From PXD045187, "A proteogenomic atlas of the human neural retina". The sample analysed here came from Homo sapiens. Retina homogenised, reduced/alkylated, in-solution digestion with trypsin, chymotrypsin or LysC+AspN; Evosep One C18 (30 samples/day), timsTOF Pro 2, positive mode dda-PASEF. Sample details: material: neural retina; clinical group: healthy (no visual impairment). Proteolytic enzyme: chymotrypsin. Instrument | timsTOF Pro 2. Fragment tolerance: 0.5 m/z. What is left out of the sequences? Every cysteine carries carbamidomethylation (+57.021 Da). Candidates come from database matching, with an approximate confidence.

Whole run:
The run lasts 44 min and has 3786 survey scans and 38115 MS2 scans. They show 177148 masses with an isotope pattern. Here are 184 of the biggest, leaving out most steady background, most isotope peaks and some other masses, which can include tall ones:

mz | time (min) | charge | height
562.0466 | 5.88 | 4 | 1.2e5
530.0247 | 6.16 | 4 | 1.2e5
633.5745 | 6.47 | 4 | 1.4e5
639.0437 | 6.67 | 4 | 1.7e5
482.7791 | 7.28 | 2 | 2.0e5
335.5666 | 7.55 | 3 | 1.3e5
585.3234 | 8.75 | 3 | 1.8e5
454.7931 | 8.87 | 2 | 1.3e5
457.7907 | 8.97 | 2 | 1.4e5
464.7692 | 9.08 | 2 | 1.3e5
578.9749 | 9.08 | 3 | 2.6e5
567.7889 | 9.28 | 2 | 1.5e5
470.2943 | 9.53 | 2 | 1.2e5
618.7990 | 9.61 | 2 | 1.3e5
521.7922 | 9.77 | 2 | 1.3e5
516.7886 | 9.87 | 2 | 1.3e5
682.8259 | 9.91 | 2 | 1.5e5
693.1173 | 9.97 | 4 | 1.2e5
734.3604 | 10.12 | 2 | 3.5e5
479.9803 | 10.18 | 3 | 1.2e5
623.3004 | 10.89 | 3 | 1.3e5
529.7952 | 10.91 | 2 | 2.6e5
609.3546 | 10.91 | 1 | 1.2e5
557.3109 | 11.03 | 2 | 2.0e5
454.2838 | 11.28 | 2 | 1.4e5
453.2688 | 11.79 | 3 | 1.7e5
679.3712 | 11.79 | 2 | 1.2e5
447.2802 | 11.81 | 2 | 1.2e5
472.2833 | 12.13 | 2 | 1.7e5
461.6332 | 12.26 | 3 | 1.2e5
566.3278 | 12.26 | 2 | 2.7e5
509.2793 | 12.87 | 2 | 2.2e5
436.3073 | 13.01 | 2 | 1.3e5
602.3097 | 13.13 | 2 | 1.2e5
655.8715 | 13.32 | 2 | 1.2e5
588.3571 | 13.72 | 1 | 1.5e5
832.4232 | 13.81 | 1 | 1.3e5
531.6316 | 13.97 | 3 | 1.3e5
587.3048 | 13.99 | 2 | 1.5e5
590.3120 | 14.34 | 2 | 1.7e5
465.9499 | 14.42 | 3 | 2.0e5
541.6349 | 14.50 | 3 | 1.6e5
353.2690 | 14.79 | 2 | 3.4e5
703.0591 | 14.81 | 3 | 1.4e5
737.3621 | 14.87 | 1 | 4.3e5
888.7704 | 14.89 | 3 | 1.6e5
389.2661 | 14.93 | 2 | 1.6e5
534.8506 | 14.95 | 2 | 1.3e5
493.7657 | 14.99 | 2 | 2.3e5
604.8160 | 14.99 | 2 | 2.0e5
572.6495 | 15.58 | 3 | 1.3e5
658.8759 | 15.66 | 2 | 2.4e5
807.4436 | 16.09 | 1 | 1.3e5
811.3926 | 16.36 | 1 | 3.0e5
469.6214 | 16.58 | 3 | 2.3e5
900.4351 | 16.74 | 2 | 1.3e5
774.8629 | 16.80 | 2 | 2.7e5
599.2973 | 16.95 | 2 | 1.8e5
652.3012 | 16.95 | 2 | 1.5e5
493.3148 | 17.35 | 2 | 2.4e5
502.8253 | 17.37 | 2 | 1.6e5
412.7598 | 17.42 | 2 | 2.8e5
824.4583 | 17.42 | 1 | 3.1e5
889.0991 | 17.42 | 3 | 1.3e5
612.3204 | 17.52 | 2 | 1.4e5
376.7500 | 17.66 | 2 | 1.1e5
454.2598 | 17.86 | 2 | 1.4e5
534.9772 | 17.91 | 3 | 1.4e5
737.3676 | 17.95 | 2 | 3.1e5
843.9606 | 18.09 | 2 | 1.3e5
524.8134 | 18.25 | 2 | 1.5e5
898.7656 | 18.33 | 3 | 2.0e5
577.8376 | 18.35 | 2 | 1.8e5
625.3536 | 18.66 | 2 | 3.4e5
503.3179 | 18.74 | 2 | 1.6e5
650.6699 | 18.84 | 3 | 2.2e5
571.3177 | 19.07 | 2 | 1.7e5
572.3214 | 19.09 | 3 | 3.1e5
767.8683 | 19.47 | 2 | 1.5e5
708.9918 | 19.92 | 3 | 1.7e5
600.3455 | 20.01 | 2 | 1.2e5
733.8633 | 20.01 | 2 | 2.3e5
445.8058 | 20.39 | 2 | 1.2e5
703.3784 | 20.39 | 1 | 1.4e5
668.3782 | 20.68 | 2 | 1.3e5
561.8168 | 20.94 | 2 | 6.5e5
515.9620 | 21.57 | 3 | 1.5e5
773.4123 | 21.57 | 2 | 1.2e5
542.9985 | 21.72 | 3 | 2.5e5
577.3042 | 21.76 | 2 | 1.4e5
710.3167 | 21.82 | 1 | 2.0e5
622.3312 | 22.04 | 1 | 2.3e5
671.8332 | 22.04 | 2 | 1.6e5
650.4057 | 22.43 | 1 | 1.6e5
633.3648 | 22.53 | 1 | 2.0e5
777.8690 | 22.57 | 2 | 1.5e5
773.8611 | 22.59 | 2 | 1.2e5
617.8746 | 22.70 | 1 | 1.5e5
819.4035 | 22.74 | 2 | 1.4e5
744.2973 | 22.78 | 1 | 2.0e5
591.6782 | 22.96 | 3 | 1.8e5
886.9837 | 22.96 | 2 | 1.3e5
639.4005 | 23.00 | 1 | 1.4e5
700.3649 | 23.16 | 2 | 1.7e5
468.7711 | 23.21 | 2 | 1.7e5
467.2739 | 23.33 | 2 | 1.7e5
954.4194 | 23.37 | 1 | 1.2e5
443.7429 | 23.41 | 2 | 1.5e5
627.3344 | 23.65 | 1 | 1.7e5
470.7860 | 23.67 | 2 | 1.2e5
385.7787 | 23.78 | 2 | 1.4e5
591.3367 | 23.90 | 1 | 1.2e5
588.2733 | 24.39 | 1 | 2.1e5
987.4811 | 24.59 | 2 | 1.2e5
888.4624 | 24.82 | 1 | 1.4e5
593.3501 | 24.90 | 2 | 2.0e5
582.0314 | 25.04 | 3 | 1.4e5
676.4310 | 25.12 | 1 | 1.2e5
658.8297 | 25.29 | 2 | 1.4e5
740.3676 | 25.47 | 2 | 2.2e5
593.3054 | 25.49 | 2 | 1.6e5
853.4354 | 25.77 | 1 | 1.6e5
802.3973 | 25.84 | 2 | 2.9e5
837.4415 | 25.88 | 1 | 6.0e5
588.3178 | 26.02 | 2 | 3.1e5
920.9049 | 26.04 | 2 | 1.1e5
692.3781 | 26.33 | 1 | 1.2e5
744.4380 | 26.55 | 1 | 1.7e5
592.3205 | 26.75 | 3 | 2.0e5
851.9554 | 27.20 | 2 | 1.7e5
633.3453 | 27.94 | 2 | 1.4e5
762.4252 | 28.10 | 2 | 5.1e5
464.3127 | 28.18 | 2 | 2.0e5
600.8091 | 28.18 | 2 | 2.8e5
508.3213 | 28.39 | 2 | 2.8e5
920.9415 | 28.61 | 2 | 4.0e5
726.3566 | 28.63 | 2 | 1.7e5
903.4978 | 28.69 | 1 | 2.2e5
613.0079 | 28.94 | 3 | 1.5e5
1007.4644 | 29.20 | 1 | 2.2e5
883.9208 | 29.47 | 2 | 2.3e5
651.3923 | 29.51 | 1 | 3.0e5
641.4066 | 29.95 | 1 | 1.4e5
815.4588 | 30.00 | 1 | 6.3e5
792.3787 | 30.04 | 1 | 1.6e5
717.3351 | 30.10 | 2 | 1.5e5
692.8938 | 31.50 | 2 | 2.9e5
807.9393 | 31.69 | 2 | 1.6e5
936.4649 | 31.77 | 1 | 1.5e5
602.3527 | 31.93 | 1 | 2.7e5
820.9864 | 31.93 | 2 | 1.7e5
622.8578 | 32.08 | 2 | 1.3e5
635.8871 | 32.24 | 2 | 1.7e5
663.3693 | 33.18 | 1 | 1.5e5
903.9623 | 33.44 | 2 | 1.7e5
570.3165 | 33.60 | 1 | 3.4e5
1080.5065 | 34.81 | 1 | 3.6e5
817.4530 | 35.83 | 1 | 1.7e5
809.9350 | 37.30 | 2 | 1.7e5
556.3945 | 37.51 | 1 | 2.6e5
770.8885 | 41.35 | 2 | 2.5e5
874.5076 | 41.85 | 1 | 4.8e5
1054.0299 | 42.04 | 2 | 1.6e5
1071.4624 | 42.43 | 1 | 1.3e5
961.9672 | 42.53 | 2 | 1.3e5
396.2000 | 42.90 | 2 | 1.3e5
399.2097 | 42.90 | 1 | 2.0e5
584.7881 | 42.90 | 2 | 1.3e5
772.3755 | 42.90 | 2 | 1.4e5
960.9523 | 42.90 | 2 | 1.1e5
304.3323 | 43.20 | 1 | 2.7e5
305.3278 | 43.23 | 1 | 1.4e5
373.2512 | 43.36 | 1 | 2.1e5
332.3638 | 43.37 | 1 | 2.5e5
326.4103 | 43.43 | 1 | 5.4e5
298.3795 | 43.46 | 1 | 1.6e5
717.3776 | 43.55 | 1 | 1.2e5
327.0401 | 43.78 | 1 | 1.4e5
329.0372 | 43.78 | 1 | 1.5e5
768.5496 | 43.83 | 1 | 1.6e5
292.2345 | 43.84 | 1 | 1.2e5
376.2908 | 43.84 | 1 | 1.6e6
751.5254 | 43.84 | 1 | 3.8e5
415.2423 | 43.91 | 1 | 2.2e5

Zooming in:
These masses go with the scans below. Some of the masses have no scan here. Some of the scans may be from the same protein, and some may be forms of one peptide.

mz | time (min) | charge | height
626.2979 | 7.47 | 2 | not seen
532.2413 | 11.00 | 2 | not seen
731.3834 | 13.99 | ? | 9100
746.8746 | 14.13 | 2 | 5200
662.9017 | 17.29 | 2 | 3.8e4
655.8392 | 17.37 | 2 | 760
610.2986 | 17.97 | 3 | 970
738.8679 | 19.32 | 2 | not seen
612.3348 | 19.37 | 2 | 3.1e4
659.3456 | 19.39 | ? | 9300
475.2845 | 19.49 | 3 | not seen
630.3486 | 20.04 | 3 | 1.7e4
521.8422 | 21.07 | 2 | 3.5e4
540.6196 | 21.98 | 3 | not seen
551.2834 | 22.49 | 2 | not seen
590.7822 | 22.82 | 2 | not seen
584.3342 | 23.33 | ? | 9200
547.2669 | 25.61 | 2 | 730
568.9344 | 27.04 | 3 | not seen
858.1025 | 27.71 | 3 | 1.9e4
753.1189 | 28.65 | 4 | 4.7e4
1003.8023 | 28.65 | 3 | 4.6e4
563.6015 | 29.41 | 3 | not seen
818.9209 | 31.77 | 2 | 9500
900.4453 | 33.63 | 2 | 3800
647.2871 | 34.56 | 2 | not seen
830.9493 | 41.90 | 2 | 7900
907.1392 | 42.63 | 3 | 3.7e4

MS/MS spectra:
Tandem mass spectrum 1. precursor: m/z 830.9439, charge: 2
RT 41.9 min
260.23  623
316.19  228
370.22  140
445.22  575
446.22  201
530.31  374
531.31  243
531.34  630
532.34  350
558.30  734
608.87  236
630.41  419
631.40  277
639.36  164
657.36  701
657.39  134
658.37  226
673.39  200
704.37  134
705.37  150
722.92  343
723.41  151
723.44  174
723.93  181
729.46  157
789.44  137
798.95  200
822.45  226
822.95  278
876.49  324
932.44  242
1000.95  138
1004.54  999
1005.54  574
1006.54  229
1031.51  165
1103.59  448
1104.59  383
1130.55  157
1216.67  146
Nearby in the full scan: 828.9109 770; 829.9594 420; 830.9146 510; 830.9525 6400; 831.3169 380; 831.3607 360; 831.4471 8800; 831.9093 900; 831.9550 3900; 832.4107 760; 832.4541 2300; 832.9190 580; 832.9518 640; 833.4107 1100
Possible identities: {"SEVELVQM[+15.9949]VVDGVKL": "99%"}
From: Creatine kinase B-type (CKB, P12277)
Labelled peaks: {"260.23": "y2", "316.19": "b3", "445.22": "b4", "446.22": "b4+i", "530.31": "a5", "531.34": "y5", "558.30": "b5", "608.87": "y11(2+)", "630.41": "y6", "639.36": "b6-H2O", "657.36": "b6", "673.39": "y12(2+)", "722.92": "y13(2+)", "729.46": "y7", "876.49": "y8", "932.44": "b8", "1004.54": "y9", "1005.54": "y9+i", "1031.51": "b9", "1103.59": "y10", "1104.59": "y10+i", "1130.55": "b10", "1216.67": "y11"}

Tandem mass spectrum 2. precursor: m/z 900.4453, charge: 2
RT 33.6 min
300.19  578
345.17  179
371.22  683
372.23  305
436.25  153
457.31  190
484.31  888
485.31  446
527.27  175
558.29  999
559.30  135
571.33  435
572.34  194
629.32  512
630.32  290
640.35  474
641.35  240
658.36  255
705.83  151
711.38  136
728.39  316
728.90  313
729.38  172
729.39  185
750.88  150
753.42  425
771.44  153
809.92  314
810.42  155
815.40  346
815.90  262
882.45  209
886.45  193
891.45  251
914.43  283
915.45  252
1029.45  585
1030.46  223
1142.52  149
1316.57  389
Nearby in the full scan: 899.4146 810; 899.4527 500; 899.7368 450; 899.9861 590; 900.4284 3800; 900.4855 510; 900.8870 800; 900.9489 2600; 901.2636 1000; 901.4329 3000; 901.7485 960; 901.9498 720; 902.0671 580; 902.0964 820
Possible identities: {"AVEALSSLDGDLAGRYY": "99%"}
From: Creatine kinase B-type (CKB, P12277)
Labelled peaks: {"300.19": "b3", "345.17": "y2", "371.22": "b4", "484.31": "b5", "558.29": "y4", "559.30": "y4+i", "571.33": "b6", "572.34": "b6+i", "629.32": "y5", "640.35": "b7-H2O", "641.35": "b7-H2O+i", "658.36": "b7", "728.39": "b15(2+)", "750.88": "y14(2+)", "753.42": "b8-H2O", "771.44": "b8", "809.92": "b16(2+)", "815.40": "y15(2+)", "886.45": "b9", "891.45": "precursor-H2O(2+)", "914.43": "y8", "1029.45": "y9", "1030.46": "y9+i", "1142.52": "y10", "1316.57": "y12"}

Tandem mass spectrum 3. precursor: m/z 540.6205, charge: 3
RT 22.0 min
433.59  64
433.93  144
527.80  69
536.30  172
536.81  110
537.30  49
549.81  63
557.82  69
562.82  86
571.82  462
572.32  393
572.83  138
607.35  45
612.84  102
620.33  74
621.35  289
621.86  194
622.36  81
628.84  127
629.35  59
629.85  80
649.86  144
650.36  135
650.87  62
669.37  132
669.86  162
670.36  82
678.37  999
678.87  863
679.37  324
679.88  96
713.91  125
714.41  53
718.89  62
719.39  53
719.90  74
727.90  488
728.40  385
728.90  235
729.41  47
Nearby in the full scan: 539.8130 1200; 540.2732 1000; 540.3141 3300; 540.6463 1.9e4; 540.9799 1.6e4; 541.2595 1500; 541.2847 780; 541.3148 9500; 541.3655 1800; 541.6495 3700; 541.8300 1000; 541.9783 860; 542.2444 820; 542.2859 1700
Possible identities: {"QKRGTGGVDTAAVGGVF": "99%"}
From: Creatine kinase B-type (CKB, P12277)
Labelled peaks: {"536.30": "b11(2+)", "571.82": "b12(2+)", "620.33": "y7", "621.35": "b13(2+)", "649.86": "b14(2+)", "678.37": "b15(2+)", "727.90": "b16(2+)"}

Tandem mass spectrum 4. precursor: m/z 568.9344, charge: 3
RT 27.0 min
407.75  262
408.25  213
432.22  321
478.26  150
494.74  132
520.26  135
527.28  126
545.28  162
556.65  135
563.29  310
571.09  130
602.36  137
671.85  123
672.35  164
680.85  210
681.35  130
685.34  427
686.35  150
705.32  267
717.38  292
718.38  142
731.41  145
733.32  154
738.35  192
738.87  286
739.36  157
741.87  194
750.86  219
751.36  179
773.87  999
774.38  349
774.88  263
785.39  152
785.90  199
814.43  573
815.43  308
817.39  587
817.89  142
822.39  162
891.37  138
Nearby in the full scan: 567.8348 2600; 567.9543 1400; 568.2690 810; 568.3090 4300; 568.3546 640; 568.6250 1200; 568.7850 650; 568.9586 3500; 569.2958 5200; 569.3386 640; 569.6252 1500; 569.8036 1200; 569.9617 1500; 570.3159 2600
Possible identities: {"ASGM[+15.9949]ARDWPDARGIW": "99%"}
From: Creatine kinase B-type (CKB, P12277) (or a close relative)
Labelled peaks: {"407.75": "y7(2+)", "494.74": "b9(2+)", "563.29": "precursor-H2O(3+)", "602.36": "y5", "671.85": "y11(2+)", "685.34": "b13-H2O(2+)", "705.32": "b7", "717.38": "y6", "718.38": "y6+i", "750.86": "b14(2+)", "773.87": "y13(2+)", "814.43": "y7", "815.43": "y7+i", "817.39": "y14(2+)", "891.37": "b8"}

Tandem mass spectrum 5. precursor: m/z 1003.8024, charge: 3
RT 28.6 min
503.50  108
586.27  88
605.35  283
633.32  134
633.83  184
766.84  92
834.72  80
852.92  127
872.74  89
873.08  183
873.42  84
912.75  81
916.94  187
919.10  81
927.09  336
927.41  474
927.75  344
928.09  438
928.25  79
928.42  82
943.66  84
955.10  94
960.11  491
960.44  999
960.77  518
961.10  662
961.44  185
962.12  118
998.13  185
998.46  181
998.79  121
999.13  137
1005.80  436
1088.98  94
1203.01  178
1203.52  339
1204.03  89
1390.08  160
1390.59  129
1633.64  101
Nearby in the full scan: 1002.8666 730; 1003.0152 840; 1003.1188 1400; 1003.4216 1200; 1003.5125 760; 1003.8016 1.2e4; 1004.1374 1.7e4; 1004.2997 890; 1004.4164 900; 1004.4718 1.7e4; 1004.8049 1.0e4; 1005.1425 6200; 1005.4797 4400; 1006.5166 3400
Possible identities: {"KPSDEHKTDLNPDNLQGGDDLDPNYVL": "60%"}
From: Creatine kinase B-type (CKB, P12277), if the peptide is right
Labelled peaks: {"605.35": "y5", "633.32": "b11(2+)", "834.72": "b23(3+)", "852.92": "b15(2+)", "916.94": "b16(2+)", "927.41": "b25(3+)", "960.44": "b26(3+)", "961.10": "y26(3+)", "998.13": "precursor-H2O(3+)", "1088.98": "b20(2+)", "1203.52": "b22(2+)", "1390.08": "b25(2+)"}

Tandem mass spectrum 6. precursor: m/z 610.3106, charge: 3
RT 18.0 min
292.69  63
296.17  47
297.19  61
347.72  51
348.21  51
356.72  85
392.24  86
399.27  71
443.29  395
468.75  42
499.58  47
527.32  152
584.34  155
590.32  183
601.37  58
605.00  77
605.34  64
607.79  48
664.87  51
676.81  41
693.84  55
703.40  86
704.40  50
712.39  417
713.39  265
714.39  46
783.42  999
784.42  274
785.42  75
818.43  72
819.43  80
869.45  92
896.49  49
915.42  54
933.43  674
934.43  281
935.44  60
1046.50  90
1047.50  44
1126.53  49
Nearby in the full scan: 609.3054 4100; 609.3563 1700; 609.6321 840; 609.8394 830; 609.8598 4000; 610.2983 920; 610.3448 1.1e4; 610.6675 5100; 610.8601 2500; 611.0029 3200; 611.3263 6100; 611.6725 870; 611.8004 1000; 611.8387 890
Possible identities: {"RLEQGQAIDDLM[+15.9949]PAQK": "99%"}
From: Creatine kinase B-type (CKB, P12277)
Labelled peaks: {"292.69": "b5(2+)", "356.72": "b6(2+)", "392.24": "b7(2+)", "399.27": "b3", "443.29": "y4", "527.32": "b4", "584.34": "b5", "590.32": "y5", "693.84": "b12(2+)", "703.40": "y6", "704.40": "y6+i", "712.39": "b6", "783.42": "b7", "784.42": "b7+i", "818.43": "y7", "896.49": "b8", "915.42": "y8-H2O", "933.43": "y8", "934.43": "y8+i", "1046.50": "y9", "1047.50": "y9+i", "1126.53": "b10"}

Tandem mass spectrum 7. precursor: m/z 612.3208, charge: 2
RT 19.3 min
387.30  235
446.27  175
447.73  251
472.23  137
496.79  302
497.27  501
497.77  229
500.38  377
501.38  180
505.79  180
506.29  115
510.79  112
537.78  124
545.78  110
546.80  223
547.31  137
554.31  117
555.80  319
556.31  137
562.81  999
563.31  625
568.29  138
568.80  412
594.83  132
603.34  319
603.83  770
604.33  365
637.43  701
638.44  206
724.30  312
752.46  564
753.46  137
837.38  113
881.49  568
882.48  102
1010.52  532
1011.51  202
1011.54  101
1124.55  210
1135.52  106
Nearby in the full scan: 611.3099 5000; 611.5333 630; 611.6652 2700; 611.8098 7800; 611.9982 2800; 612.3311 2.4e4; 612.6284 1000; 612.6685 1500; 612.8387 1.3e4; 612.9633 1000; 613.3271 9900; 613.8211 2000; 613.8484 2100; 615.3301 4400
Possible identities: {"VNEEDHLRVI": "99%"}
From: Creatine kinase B-type (CKB, P12277) (or a close relative)
Labelled peaks: {"387.30": "y3", "472.23": "b4", "500.38": "y4", "505.79": "y8(2+)", "546.80": "b9(2+)", "562.81": "y9(2+)", "603.34": "precursor-H2O(2+)", "637.43": "y5", "638.44": "y5+i", "724.30": "b6", "752.46": "y6", "753.46": "y6+i", "837.38": "b7", "881.49": "y7", "882.48": "y7+i", "1010.52": "y8", "1011.51": "y8+i", "1124.55": "y9"}

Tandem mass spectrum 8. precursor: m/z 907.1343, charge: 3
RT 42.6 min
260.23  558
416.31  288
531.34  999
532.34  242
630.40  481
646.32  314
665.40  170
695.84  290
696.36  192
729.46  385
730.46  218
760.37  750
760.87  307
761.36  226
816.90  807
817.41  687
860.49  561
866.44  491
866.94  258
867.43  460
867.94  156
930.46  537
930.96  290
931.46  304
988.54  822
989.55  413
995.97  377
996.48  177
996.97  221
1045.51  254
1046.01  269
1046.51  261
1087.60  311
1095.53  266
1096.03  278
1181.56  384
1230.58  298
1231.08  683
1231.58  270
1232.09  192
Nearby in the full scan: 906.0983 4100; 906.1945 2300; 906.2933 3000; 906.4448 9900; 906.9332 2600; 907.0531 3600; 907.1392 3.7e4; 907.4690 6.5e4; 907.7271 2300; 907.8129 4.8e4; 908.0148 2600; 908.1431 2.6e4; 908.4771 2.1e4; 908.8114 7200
Compared with scan 1, the neutral mass is about 1058.51 Da heavier. Shared peaks include that scan's y2, y5, y6 and y7.
Possible identities: {"DVSNADRLGFSEVELVQMVVDGVKL": "99%"}
From: Creatine kinase B-type (CKB, P12277)
Labelled peaks: {"260.23": "y2", "416.31": "y4", "531.34": "y5", "532.34": "y5+i", "630.40": "y6", "646.32": "b12(2+)", "665.40": "y12(2+)", "695.84": "b13(2+)", "729.46": "y7", "730.46": "y7+i", "760.37": "b14(2+)", "816.90": "b15(2+)", "860.49": "y8", "866.44": "b16(2+)", "930.46": "b17(2+)", "988.54": "y9", "989.55": "y9+i", "995.97": "b18(2+)", "1046.01": "b19(2+)", "1087.60": "y10", "1095.53": "b20(2+)", "1181.56": "b22(2+)", "1231.08": "b23(2+)"}

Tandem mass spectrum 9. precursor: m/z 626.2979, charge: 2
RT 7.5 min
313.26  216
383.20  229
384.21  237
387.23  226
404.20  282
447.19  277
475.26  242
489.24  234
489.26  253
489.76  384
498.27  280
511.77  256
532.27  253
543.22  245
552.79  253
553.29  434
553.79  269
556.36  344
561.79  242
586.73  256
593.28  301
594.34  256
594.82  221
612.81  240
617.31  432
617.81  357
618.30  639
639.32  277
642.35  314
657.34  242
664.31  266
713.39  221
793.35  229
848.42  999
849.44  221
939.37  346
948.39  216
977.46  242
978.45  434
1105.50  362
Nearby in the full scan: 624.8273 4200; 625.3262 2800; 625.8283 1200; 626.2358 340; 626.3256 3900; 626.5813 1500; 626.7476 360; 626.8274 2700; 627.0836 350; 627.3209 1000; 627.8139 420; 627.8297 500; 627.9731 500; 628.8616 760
Possible identities: {"ALKSM[+15.9949]TEAEQQ": "99%"}
From: Creatine kinase B-type (CKB, P12277)
Labelled peaks: {"313.26": "b3", "383.20": "b4-NH3", "387.23": "y3-NH3", "404.20": "y3", "475.26": "y4", "489.26": "b9(2+)", "553.29": "b10(2+)", "617.31": "precursor-H2O(2+)", "848.42": "b8", "849.44": "b8+i", "939.37": "y8", "977.46": "b9", "1105.50": "b10"}

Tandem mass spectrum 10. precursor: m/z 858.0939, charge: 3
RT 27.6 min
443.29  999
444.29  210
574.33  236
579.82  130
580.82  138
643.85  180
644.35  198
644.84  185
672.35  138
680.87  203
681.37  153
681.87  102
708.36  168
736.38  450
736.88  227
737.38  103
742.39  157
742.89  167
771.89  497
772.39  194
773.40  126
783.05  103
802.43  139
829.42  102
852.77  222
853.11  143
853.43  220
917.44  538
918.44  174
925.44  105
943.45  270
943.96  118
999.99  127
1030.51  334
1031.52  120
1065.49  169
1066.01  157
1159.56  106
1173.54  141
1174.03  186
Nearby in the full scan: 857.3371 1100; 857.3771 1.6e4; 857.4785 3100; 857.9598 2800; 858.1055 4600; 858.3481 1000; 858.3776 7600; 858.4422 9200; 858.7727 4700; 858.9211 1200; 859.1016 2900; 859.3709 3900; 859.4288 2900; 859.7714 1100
Possible identities: {"LIEM[+15.9949]EQRLEQGQAIDDLMPAQK": "99%"}
From: Creatine kinase B-type (CKB, P12277)
Labelled peaks: {"443.29": "y4", "444.29": "y4+i", "574.33": "y5", "579.82": "b9(2+)", "643.85": "y12(2+) or b10(2+)", "672.35": "b11(2+)", "736.38": "b12(2+)", "742.39": "b6-H2O", "771.89": "b13(2+)", "783.05": "y20(3+)", "802.43": "y7", "917.44": "y8", "918.44": "y8+i", "943.45": "b16(2+)", "999.99": "b17(2+)", "1030.51": "y9", "1031.52": "y9+i", "1065.49": "b18(2+)", "1174.03": "y20(2+)"}

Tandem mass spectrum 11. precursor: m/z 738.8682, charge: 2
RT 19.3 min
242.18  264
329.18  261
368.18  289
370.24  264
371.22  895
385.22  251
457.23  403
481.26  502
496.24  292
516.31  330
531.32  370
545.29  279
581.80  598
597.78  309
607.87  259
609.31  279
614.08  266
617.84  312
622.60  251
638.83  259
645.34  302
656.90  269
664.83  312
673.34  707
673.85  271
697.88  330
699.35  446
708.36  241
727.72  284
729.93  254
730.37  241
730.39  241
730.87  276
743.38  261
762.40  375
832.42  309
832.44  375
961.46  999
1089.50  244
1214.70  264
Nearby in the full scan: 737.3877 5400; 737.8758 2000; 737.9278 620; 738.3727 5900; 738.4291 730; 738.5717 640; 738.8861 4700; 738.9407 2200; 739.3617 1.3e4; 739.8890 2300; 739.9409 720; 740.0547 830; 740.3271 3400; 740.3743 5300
Possible identities: {"ALKSMTEAEQQQL": "99%"}
From: Creatine kinase B-type (CKB, P12277)
Labelled peaks: {"242.18": "y2-H2O", "370.24": "y3-H2O", "371.22": "y3-NH3", "481.26": "b9(2+)", "516.31": "y4", "531.32": "b5", "545.29": "b10(2+)", "609.31": "b11(2+)", "645.34": "y5", "673.34": "b12(2+)", "699.35": "y6-NH3", "729.93": "precursor-H2O(2+)", "743.38": "b7-H2O", "832.44": "b8", "961.46": "b9", "1089.50": "b10"}

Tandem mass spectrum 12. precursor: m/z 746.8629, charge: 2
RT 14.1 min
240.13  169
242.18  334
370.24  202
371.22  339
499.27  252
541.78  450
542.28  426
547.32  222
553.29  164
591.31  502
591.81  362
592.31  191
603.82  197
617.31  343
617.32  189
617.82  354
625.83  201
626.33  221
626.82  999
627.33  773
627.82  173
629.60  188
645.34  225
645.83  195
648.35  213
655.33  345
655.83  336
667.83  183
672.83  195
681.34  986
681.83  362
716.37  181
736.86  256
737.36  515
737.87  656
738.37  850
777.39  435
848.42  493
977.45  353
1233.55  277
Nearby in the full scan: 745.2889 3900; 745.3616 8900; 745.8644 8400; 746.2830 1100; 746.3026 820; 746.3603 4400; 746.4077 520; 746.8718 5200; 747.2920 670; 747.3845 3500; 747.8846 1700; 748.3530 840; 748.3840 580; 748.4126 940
Compared with scan 11, this peptide measures about 15.99 Da heavier. Recurring here: scan 11's y5. Shifted by that mass, divided by the ion's charge: scan 11's b5 to 547.32, b8 to 848.42, b9 to 977.45, b10(2+) to 553.29, b11(2+) to 617.31.
Possible identities: {"ALKSM[+15.9949]TEAEQQQL": "90%"}
From: Creatine kinase B-type (CKB, P12277)
Labelled peaks: {"242.18": "y2-H2O", "370.24": "y3-H2O", "371.22": "y3-NH3", "499.27": "y4-NH3", "547.32": "b5", "553.29": "b10(2+)", "617.31": "b11(2+)", "627.33": "y5-H2O", "645.34": "y5", "645.83": "y11-H2O(2+)", "648.35": "b6", "681.34": "b12(2+)", "716.37": "y6", "737.87": "precursor-H2O(2+)", "777.39": "b7", "848.42": "b8", "977.45": "b9", "1233.55": "b11"}

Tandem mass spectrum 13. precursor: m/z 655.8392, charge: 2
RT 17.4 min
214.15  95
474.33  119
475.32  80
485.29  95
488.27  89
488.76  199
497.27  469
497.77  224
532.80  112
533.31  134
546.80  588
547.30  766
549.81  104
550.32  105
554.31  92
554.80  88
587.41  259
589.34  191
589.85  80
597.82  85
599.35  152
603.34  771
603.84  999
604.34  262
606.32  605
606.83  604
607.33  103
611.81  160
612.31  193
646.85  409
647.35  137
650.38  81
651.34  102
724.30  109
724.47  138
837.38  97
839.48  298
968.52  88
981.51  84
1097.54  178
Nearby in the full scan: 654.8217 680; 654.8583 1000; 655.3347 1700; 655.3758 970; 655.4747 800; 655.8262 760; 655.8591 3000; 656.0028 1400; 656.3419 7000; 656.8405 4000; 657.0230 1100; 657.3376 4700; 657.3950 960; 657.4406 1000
Compared with scan 7, the neutral mass is about 87.04 Da heavier. The peaks in common include that scan's b6, b7 and b9(2+). Moved by the same mass: scan 7's y3 to 474.33 (y4 here), y4 to 587.41 (y5 here), y5 to 724.47 (y6 here), y6 to 839.48 (y7 here), y7 to 968.52 (y8 here).
Possible identities: {"VNEEDHLRVIS": "99%"}
From: Creatine kinase B-type (CKB, P12277) (or a close relative)
Labelled peaks: {"214.15": "b2", "474.33": "y4", "497.27": "b8(2+)", "546.80": "b9(2+)", "587.41": "y5", "603.34": "b10(2+)", "606.32": "y10(2+)", "646.85": "precursor-H2O(2+)", "724.30": "b6", "724.47": "y6", "837.38": "b7", "839.48": "y7", "968.52": "y8", "1097.54": "y9"}

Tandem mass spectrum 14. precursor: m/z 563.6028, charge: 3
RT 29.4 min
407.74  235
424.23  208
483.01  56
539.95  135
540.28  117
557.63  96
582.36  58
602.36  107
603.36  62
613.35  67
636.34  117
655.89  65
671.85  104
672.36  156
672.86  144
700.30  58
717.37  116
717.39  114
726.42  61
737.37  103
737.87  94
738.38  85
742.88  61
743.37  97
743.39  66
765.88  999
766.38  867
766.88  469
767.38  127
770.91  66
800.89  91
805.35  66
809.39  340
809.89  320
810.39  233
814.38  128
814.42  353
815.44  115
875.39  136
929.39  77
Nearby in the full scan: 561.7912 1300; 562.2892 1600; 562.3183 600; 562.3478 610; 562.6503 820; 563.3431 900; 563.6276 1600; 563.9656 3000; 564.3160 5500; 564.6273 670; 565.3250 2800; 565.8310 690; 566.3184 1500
Against scan 4, the neutral mass is about 15.99 Da lighter. The peaks in common include that scan's y5, y6, y7, y7(2+) and y11(2+). Moved by the same mass, divided by the ion's charge: scan 4's b8 to 875.39, b14(2+) to 742.88, y13(2+) to 765.88, y14(2+) to 809.39.
Possible identities: {"ASGMARDWPDARGIW": "99%"}
From: Creatine kinase B-type (CKB, P12277) (or a close relative)
Labelled peaks: {"407.74": "y7(2+)", "539.95": "y14(3+)", "557.63": "precursor-H2O(3+)", "602.36": "y5", "636.34": "y10(2+)", "671.85": "y11(2+)", "700.30": "y6-NH3", "717.37": "y6", "737.37": "y12(2+)", "742.88": "b14(2+)", "765.88": "y13(2+)", "809.39": "y14(2+)", "814.42": "y7", "815.44": "y7+i", "875.39": "b8"}

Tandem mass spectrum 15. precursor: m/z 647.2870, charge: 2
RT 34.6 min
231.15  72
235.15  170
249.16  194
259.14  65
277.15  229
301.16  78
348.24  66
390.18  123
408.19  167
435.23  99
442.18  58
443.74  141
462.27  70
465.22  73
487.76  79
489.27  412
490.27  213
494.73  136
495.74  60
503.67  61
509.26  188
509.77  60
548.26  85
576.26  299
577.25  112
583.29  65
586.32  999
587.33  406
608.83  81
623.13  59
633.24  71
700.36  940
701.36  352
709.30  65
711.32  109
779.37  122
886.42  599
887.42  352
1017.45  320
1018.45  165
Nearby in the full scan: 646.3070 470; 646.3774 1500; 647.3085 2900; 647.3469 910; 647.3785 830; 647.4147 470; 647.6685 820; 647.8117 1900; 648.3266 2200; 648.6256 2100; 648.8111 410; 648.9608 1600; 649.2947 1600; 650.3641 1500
Possible identities: {"EFMWNPHLGY": "99%"}
From: Creatine kinase B-type (CKB, P12277)
Labelled peaks: {"249.16": "a2", "259.14": "b2-H2O", "277.15": "b2", "390.18": "b3-H2O", "408.19": "b3", "443.74": "y7(2+)", "489.27": "y4", "509.26": "y8(2+)", "576.26": "b4-H2O", "577.25": "b4-H2O+i", "586.32": "y5", "587.33": "y5+i", "700.36": "y6", "701.36": "y6+i", "886.42": "y7", "887.42": "y7+i", "1017.45": "y8", "1018.45": "y8+i"}

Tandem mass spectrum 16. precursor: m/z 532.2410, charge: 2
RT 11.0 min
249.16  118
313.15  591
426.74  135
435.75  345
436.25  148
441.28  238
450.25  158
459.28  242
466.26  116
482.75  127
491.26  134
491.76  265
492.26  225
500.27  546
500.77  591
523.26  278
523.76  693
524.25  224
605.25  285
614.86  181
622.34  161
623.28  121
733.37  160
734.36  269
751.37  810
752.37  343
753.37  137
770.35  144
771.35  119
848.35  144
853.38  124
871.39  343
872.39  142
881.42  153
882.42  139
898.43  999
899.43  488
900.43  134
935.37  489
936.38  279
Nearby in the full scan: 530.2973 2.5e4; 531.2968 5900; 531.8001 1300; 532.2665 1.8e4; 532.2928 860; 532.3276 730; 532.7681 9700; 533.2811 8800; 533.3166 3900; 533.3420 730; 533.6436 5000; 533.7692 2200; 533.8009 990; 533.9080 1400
Possible identities: {"KSKDYEFM[+15.9949]": "99%"}
From: Creatine kinase B-type (CKB, P12277)
Labelled peaks: {"313.15": "y2", "441.28": "b4-H2O", "459.28": "b4", "523.26": "precursor-H2O(2+)", "605.25": "y4", "622.34": "b5", "733.37": "b6-H2O", "734.36": "b6-NH3", "751.37": "b6", "752.37": "b6+i", "848.35": "y6", "881.42": "b7-NH3", "898.43": "b7", "899.43": "b7+i", "935.37": "y7", "936.38": "y7+i"}

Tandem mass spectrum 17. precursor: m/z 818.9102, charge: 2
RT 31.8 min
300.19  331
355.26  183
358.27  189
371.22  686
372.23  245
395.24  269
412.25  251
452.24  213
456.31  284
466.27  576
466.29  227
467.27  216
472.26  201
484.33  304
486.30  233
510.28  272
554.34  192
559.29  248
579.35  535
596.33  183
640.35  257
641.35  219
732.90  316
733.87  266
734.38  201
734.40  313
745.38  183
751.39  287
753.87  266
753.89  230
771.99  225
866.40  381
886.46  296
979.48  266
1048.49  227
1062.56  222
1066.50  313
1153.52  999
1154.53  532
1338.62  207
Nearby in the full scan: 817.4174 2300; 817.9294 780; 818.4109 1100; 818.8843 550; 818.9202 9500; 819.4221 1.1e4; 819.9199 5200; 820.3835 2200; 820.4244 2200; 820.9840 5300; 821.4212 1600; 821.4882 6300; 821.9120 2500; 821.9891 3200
Compared with scan 2, this peptide measures about 163.07 Da lighter. Shared peaks include scan 2's b3, b4, b5 and b9. Moved by the same mass: that scan's y4 to 395.24 (y3 here), y5 to 466.27 (y4 here), y8 to 751.39 (y7 here), y9 to 866.40 (y8 here), y10 to 979.48 (y9 here).
Possible identities: {"AVEALSSLDGDLAGRY": "99%"}
From: Creatine kinase B-type (CKB, P12277)
Labelled peaks: {"300.19": "b3", "371.22": "b4", "372.23": "b4+i", "395.24": "y3", "456.31": "a5", "466.27": "y4", "484.33": "b5", "554.34": "b6-NH3", "579.35": "y5", "640.35": "b7-H2O", "751.39": "y7", "866.40": "y8", "886.46": "b9", "979.48": "y9", "1048.49": "y10-H2O", "1066.50": "y10", "1153.52": "y11", "1154.53": "y11+i"}

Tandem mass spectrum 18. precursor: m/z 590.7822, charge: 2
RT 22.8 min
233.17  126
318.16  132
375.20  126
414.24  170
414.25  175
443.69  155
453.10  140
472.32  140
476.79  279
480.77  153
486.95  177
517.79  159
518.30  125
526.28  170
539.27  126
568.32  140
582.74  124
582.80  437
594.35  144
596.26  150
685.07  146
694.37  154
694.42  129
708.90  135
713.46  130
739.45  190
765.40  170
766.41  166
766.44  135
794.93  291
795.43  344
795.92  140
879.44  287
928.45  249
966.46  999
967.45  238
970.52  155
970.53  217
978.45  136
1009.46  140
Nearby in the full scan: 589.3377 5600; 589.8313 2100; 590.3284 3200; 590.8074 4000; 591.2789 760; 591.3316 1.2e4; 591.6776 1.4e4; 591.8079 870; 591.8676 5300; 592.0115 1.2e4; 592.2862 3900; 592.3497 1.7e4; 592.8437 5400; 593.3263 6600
Possible identities: {"DVSNADRLGFS": "99%"}
From: Creatine kinase B-type (CKB, P12277)
Labelled peaks: {"694.37": "y6", "765.40": "y7", "879.44": "y8", "928.45": "b9", "966.46": "y9", "967.45": "y9+i"}

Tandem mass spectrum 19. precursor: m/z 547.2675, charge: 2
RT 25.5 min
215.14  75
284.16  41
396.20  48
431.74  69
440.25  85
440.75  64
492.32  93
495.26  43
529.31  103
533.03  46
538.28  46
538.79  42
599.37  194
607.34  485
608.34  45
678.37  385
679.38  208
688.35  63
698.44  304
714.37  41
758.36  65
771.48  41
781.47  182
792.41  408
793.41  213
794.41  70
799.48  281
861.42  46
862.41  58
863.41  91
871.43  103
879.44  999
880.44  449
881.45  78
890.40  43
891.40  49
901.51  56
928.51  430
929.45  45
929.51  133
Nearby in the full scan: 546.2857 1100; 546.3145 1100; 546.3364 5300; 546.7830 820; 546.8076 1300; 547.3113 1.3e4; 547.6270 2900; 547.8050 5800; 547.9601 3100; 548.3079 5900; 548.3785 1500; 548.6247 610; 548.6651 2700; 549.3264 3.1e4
Compared with scan 18, the neutral mass is about 87.03 Da lighter. Shared peaks include scan 18's b9. Shifted by that mass: that scan's y6 to 607.34 (y5 here), y7 to 678.37 (y6 here), y8 to 792.41 (y7 here), y9 to 879.44 (y8 here).
Possible identities: {"DVSNADRLGF": "99%"}
From: Creatine kinase B-type (CKB, P12277)
Labelled peaks: {"215.14": "b2", "284.16": "b3-H2O", "440.25": "y8(2+)", "492.32": "y4", "538.28": "precursor-H2O(2+)", "607.34": "y5", "608.34": "y5+i", "678.37": "y6", "679.38": "y6+i", "758.36": "b7", "792.41": "y7", "793.41": "y7+i", "861.42": "y8-H2O", "862.41": "y8-NH3", "871.43": "b8", "879.44": "y8", "880.44": "y8+i", "928.51": "b9", "929.45": "b9+i"}

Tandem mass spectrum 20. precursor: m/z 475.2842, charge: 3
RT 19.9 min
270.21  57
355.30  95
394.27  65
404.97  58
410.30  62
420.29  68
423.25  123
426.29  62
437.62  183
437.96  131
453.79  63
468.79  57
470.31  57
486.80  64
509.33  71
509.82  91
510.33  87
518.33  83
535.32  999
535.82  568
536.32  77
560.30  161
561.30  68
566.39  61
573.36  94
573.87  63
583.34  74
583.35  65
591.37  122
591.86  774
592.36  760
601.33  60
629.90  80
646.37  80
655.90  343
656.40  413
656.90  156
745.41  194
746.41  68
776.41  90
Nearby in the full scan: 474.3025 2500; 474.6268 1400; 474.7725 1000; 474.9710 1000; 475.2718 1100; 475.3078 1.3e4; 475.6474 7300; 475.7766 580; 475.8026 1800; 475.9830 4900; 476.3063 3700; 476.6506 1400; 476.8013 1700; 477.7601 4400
Possible identities: {"IKLPNLGKHEKF": "99%"}
From: Creatine kinase B-type (CKB, P12277)
Labelled peaks: {"355.30": "b3", "423.25": "y3", "437.62": "y11(3+)", "486.80": "y8(2+)", "535.32": "y9(2+)", "560.30": "y4", "561.30": "y4+i", "566.39": "b5", "591.86": "y10(2+)", "629.90": "b11(2+)", "655.90": "y11(2+)", "745.41": "y6", "746.41": "y6+i"}

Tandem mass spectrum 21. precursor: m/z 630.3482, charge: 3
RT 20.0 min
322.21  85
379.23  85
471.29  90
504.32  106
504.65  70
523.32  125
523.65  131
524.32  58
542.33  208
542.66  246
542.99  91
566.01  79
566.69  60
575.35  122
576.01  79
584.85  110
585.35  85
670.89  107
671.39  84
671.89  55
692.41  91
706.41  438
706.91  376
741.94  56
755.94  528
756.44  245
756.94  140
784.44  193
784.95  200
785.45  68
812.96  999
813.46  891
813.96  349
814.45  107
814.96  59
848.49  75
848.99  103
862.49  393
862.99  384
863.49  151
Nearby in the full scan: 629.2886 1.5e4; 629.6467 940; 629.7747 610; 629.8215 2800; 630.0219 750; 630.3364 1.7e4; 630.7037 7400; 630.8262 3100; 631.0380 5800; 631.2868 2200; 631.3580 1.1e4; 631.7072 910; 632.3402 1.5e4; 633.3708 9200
Against scan 3, this peptide measures about 269.18 Da heavier. Moved by the same mass, divided by the ion's charge: scan 3's b11(2+) to 670.89 (b13(2+) here), b12(2+) to 706.41 (b14(2+) here), b13(2+) to 755.94 (b15(2+) here), b14(2+) to 784.44 (b16(2+) here), b15(2+) to 812.96 (b17(2+) here).
Possible identities: {"RLQKRGTGGVDTAAVGGVF": "90%"}
From: Creatine kinase B-type (CKB, P12277)
Labelled peaks: {"322.21": "y3", "379.23": "y4", "584.85": "b11(2+)", "670.89": "b13(2+)", "706.41": "b14(2+)", "755.94": "b15(2+)", "784.44": "b16(2+)", "812.96": "b17(2+)", "862.49": "b18(2+)"}

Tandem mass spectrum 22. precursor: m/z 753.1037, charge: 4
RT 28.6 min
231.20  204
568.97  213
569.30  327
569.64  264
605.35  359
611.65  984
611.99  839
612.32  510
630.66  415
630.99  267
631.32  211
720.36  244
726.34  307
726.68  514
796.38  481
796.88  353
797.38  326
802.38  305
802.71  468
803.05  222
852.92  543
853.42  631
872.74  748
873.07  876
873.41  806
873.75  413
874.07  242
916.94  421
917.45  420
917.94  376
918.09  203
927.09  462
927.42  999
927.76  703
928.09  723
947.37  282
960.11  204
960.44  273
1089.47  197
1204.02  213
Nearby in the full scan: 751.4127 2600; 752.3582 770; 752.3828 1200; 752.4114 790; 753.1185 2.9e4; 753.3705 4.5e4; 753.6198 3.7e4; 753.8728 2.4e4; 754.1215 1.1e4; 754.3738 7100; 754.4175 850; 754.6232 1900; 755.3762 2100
Possible identities: {"KPSDEHKTDLNPDNLQGGDDLDPNYVL": "90%"}
From: Creatine kinase B-type (CKB, P12277)
Labelled peaks: {"231.20": "y2", "569.30": "b15(3+)", "605.35": "y5", "611.65": "b16(3+)", "630.66": "b17(3+)", "720.36": "y6", "726.68": "b20(3+)", "796.38": "b14(2+)", "802.71": "b22(3+)", "852.92": "b15(2+)", "873.07": "b24(3+)", "916.94": "b16(2+)", "927.42": "b25(3+)", "960.44": "b26(3+)", "1089.47": "b20(2+)"}

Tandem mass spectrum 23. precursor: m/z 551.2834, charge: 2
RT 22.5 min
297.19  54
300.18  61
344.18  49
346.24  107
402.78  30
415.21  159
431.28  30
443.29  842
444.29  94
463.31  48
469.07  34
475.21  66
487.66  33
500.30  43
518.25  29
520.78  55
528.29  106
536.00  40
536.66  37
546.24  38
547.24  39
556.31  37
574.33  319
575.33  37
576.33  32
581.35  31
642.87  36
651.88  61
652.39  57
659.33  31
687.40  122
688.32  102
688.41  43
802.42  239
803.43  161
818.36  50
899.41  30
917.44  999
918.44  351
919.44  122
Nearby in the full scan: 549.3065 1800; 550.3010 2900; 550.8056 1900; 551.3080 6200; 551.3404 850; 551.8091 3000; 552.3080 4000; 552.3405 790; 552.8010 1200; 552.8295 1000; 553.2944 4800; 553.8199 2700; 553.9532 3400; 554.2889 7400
Compared with scan 10, the neutral mass is about 1470.71 Da lighter. Recurring here: scan 10's y4, y5, y7 and y8.
Possible identities: {"AIDDLMPAQK": "99%"}
From: Creatine kinase B-type (CKB, P12277)
Labelled peaks: {"300.18": "b3", "344.18": "y6(2+)", "346.24": "y3", "415.21": "b4", "443.29": "y4", "444.29": "y4+i", "500.30": "a5", "528.29": "b5", "556.31": "y5-H2O", "574.33": "y5", "575.33": "y5+i", "659.33": "b6", "687.40": "y6", "802.42": "y7", "899.41": "y8-H2O", "917.44": "y8", "918.44": "y8+i"}

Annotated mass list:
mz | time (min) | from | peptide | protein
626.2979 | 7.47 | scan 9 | ALKSM[+15.9949]TEAEQQ | CKB
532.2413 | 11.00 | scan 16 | KSKDYEFM[+15.9949] | CKB
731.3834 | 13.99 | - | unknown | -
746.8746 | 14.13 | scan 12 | ALKSM[+15.9949]TEAEQQQL | CKB
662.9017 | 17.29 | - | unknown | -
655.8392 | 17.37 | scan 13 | VNEEDHLRVIS | CKB (or a close relative)
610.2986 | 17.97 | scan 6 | RLEQGQAIDDLM[+15.9949]PAQK | CKB
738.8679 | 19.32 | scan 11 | ALKSMTEAEQQQL | CKB
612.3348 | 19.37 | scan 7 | VNEEDHLRVI | CKB (or a close relative)
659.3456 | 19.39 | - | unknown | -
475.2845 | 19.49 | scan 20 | IKLPNLGKHEKF | CKB
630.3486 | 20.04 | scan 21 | RLQKRGTGGVDTAAVGGVF | CKB
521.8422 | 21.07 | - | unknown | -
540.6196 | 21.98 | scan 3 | QKRGTGGVDTAAVGGVF | CKB
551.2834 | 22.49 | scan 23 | AIDDLMPAQK | CKB
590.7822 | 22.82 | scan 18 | DVSNADRLGFS | CKB
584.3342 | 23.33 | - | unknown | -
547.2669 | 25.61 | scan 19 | DVSNADRLGF | CKB
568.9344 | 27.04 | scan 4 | ASGM[+15.9949]ARDWPDARGIW | CKB (or a close relative)
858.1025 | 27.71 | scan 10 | LIEM[+15.9949]EQRLEQGQAIDDLMPAQK | CKB
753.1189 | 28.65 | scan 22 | KPSDEHKTDLNPDNLQGGDDLDPNYVL | CKB
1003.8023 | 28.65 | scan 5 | KPSDEHKTDLNPDNLQGGDDLDPNYVL (uncertain) | CKB, if the peptide is right
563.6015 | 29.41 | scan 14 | ASGMARDWPDARGIW | CKB (or a close relative)
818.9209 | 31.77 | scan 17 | AVEALSSLDGDLAGRY | CKB
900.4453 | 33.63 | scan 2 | AVEALSSLDGDLAGRYY | CKB
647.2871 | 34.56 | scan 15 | EFMWNPHLGY | CKB
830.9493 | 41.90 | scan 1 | SEVELVQM[+15.9949]VVDGVKL | CKB
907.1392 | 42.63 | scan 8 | DVSNADRLGFSEVELVQMVVDGVKL | CKB

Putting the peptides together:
- Scans 1, 2, 3, 4, 6, 7, 8, 9, 10, 11, 12, 13, 14, 15, 16, 17, 18, 19, 20, 21, 22 and 23: 20 peptides of Creatine kinase B-type (CKB, P12277). These scans cover residues 101-127, 158-187, 204-218, 229-239, 265-279, 297-308 and 316-381 of its 381 residues. 3 of the peptides could also come from a close relative. Scan 5 may belong here too.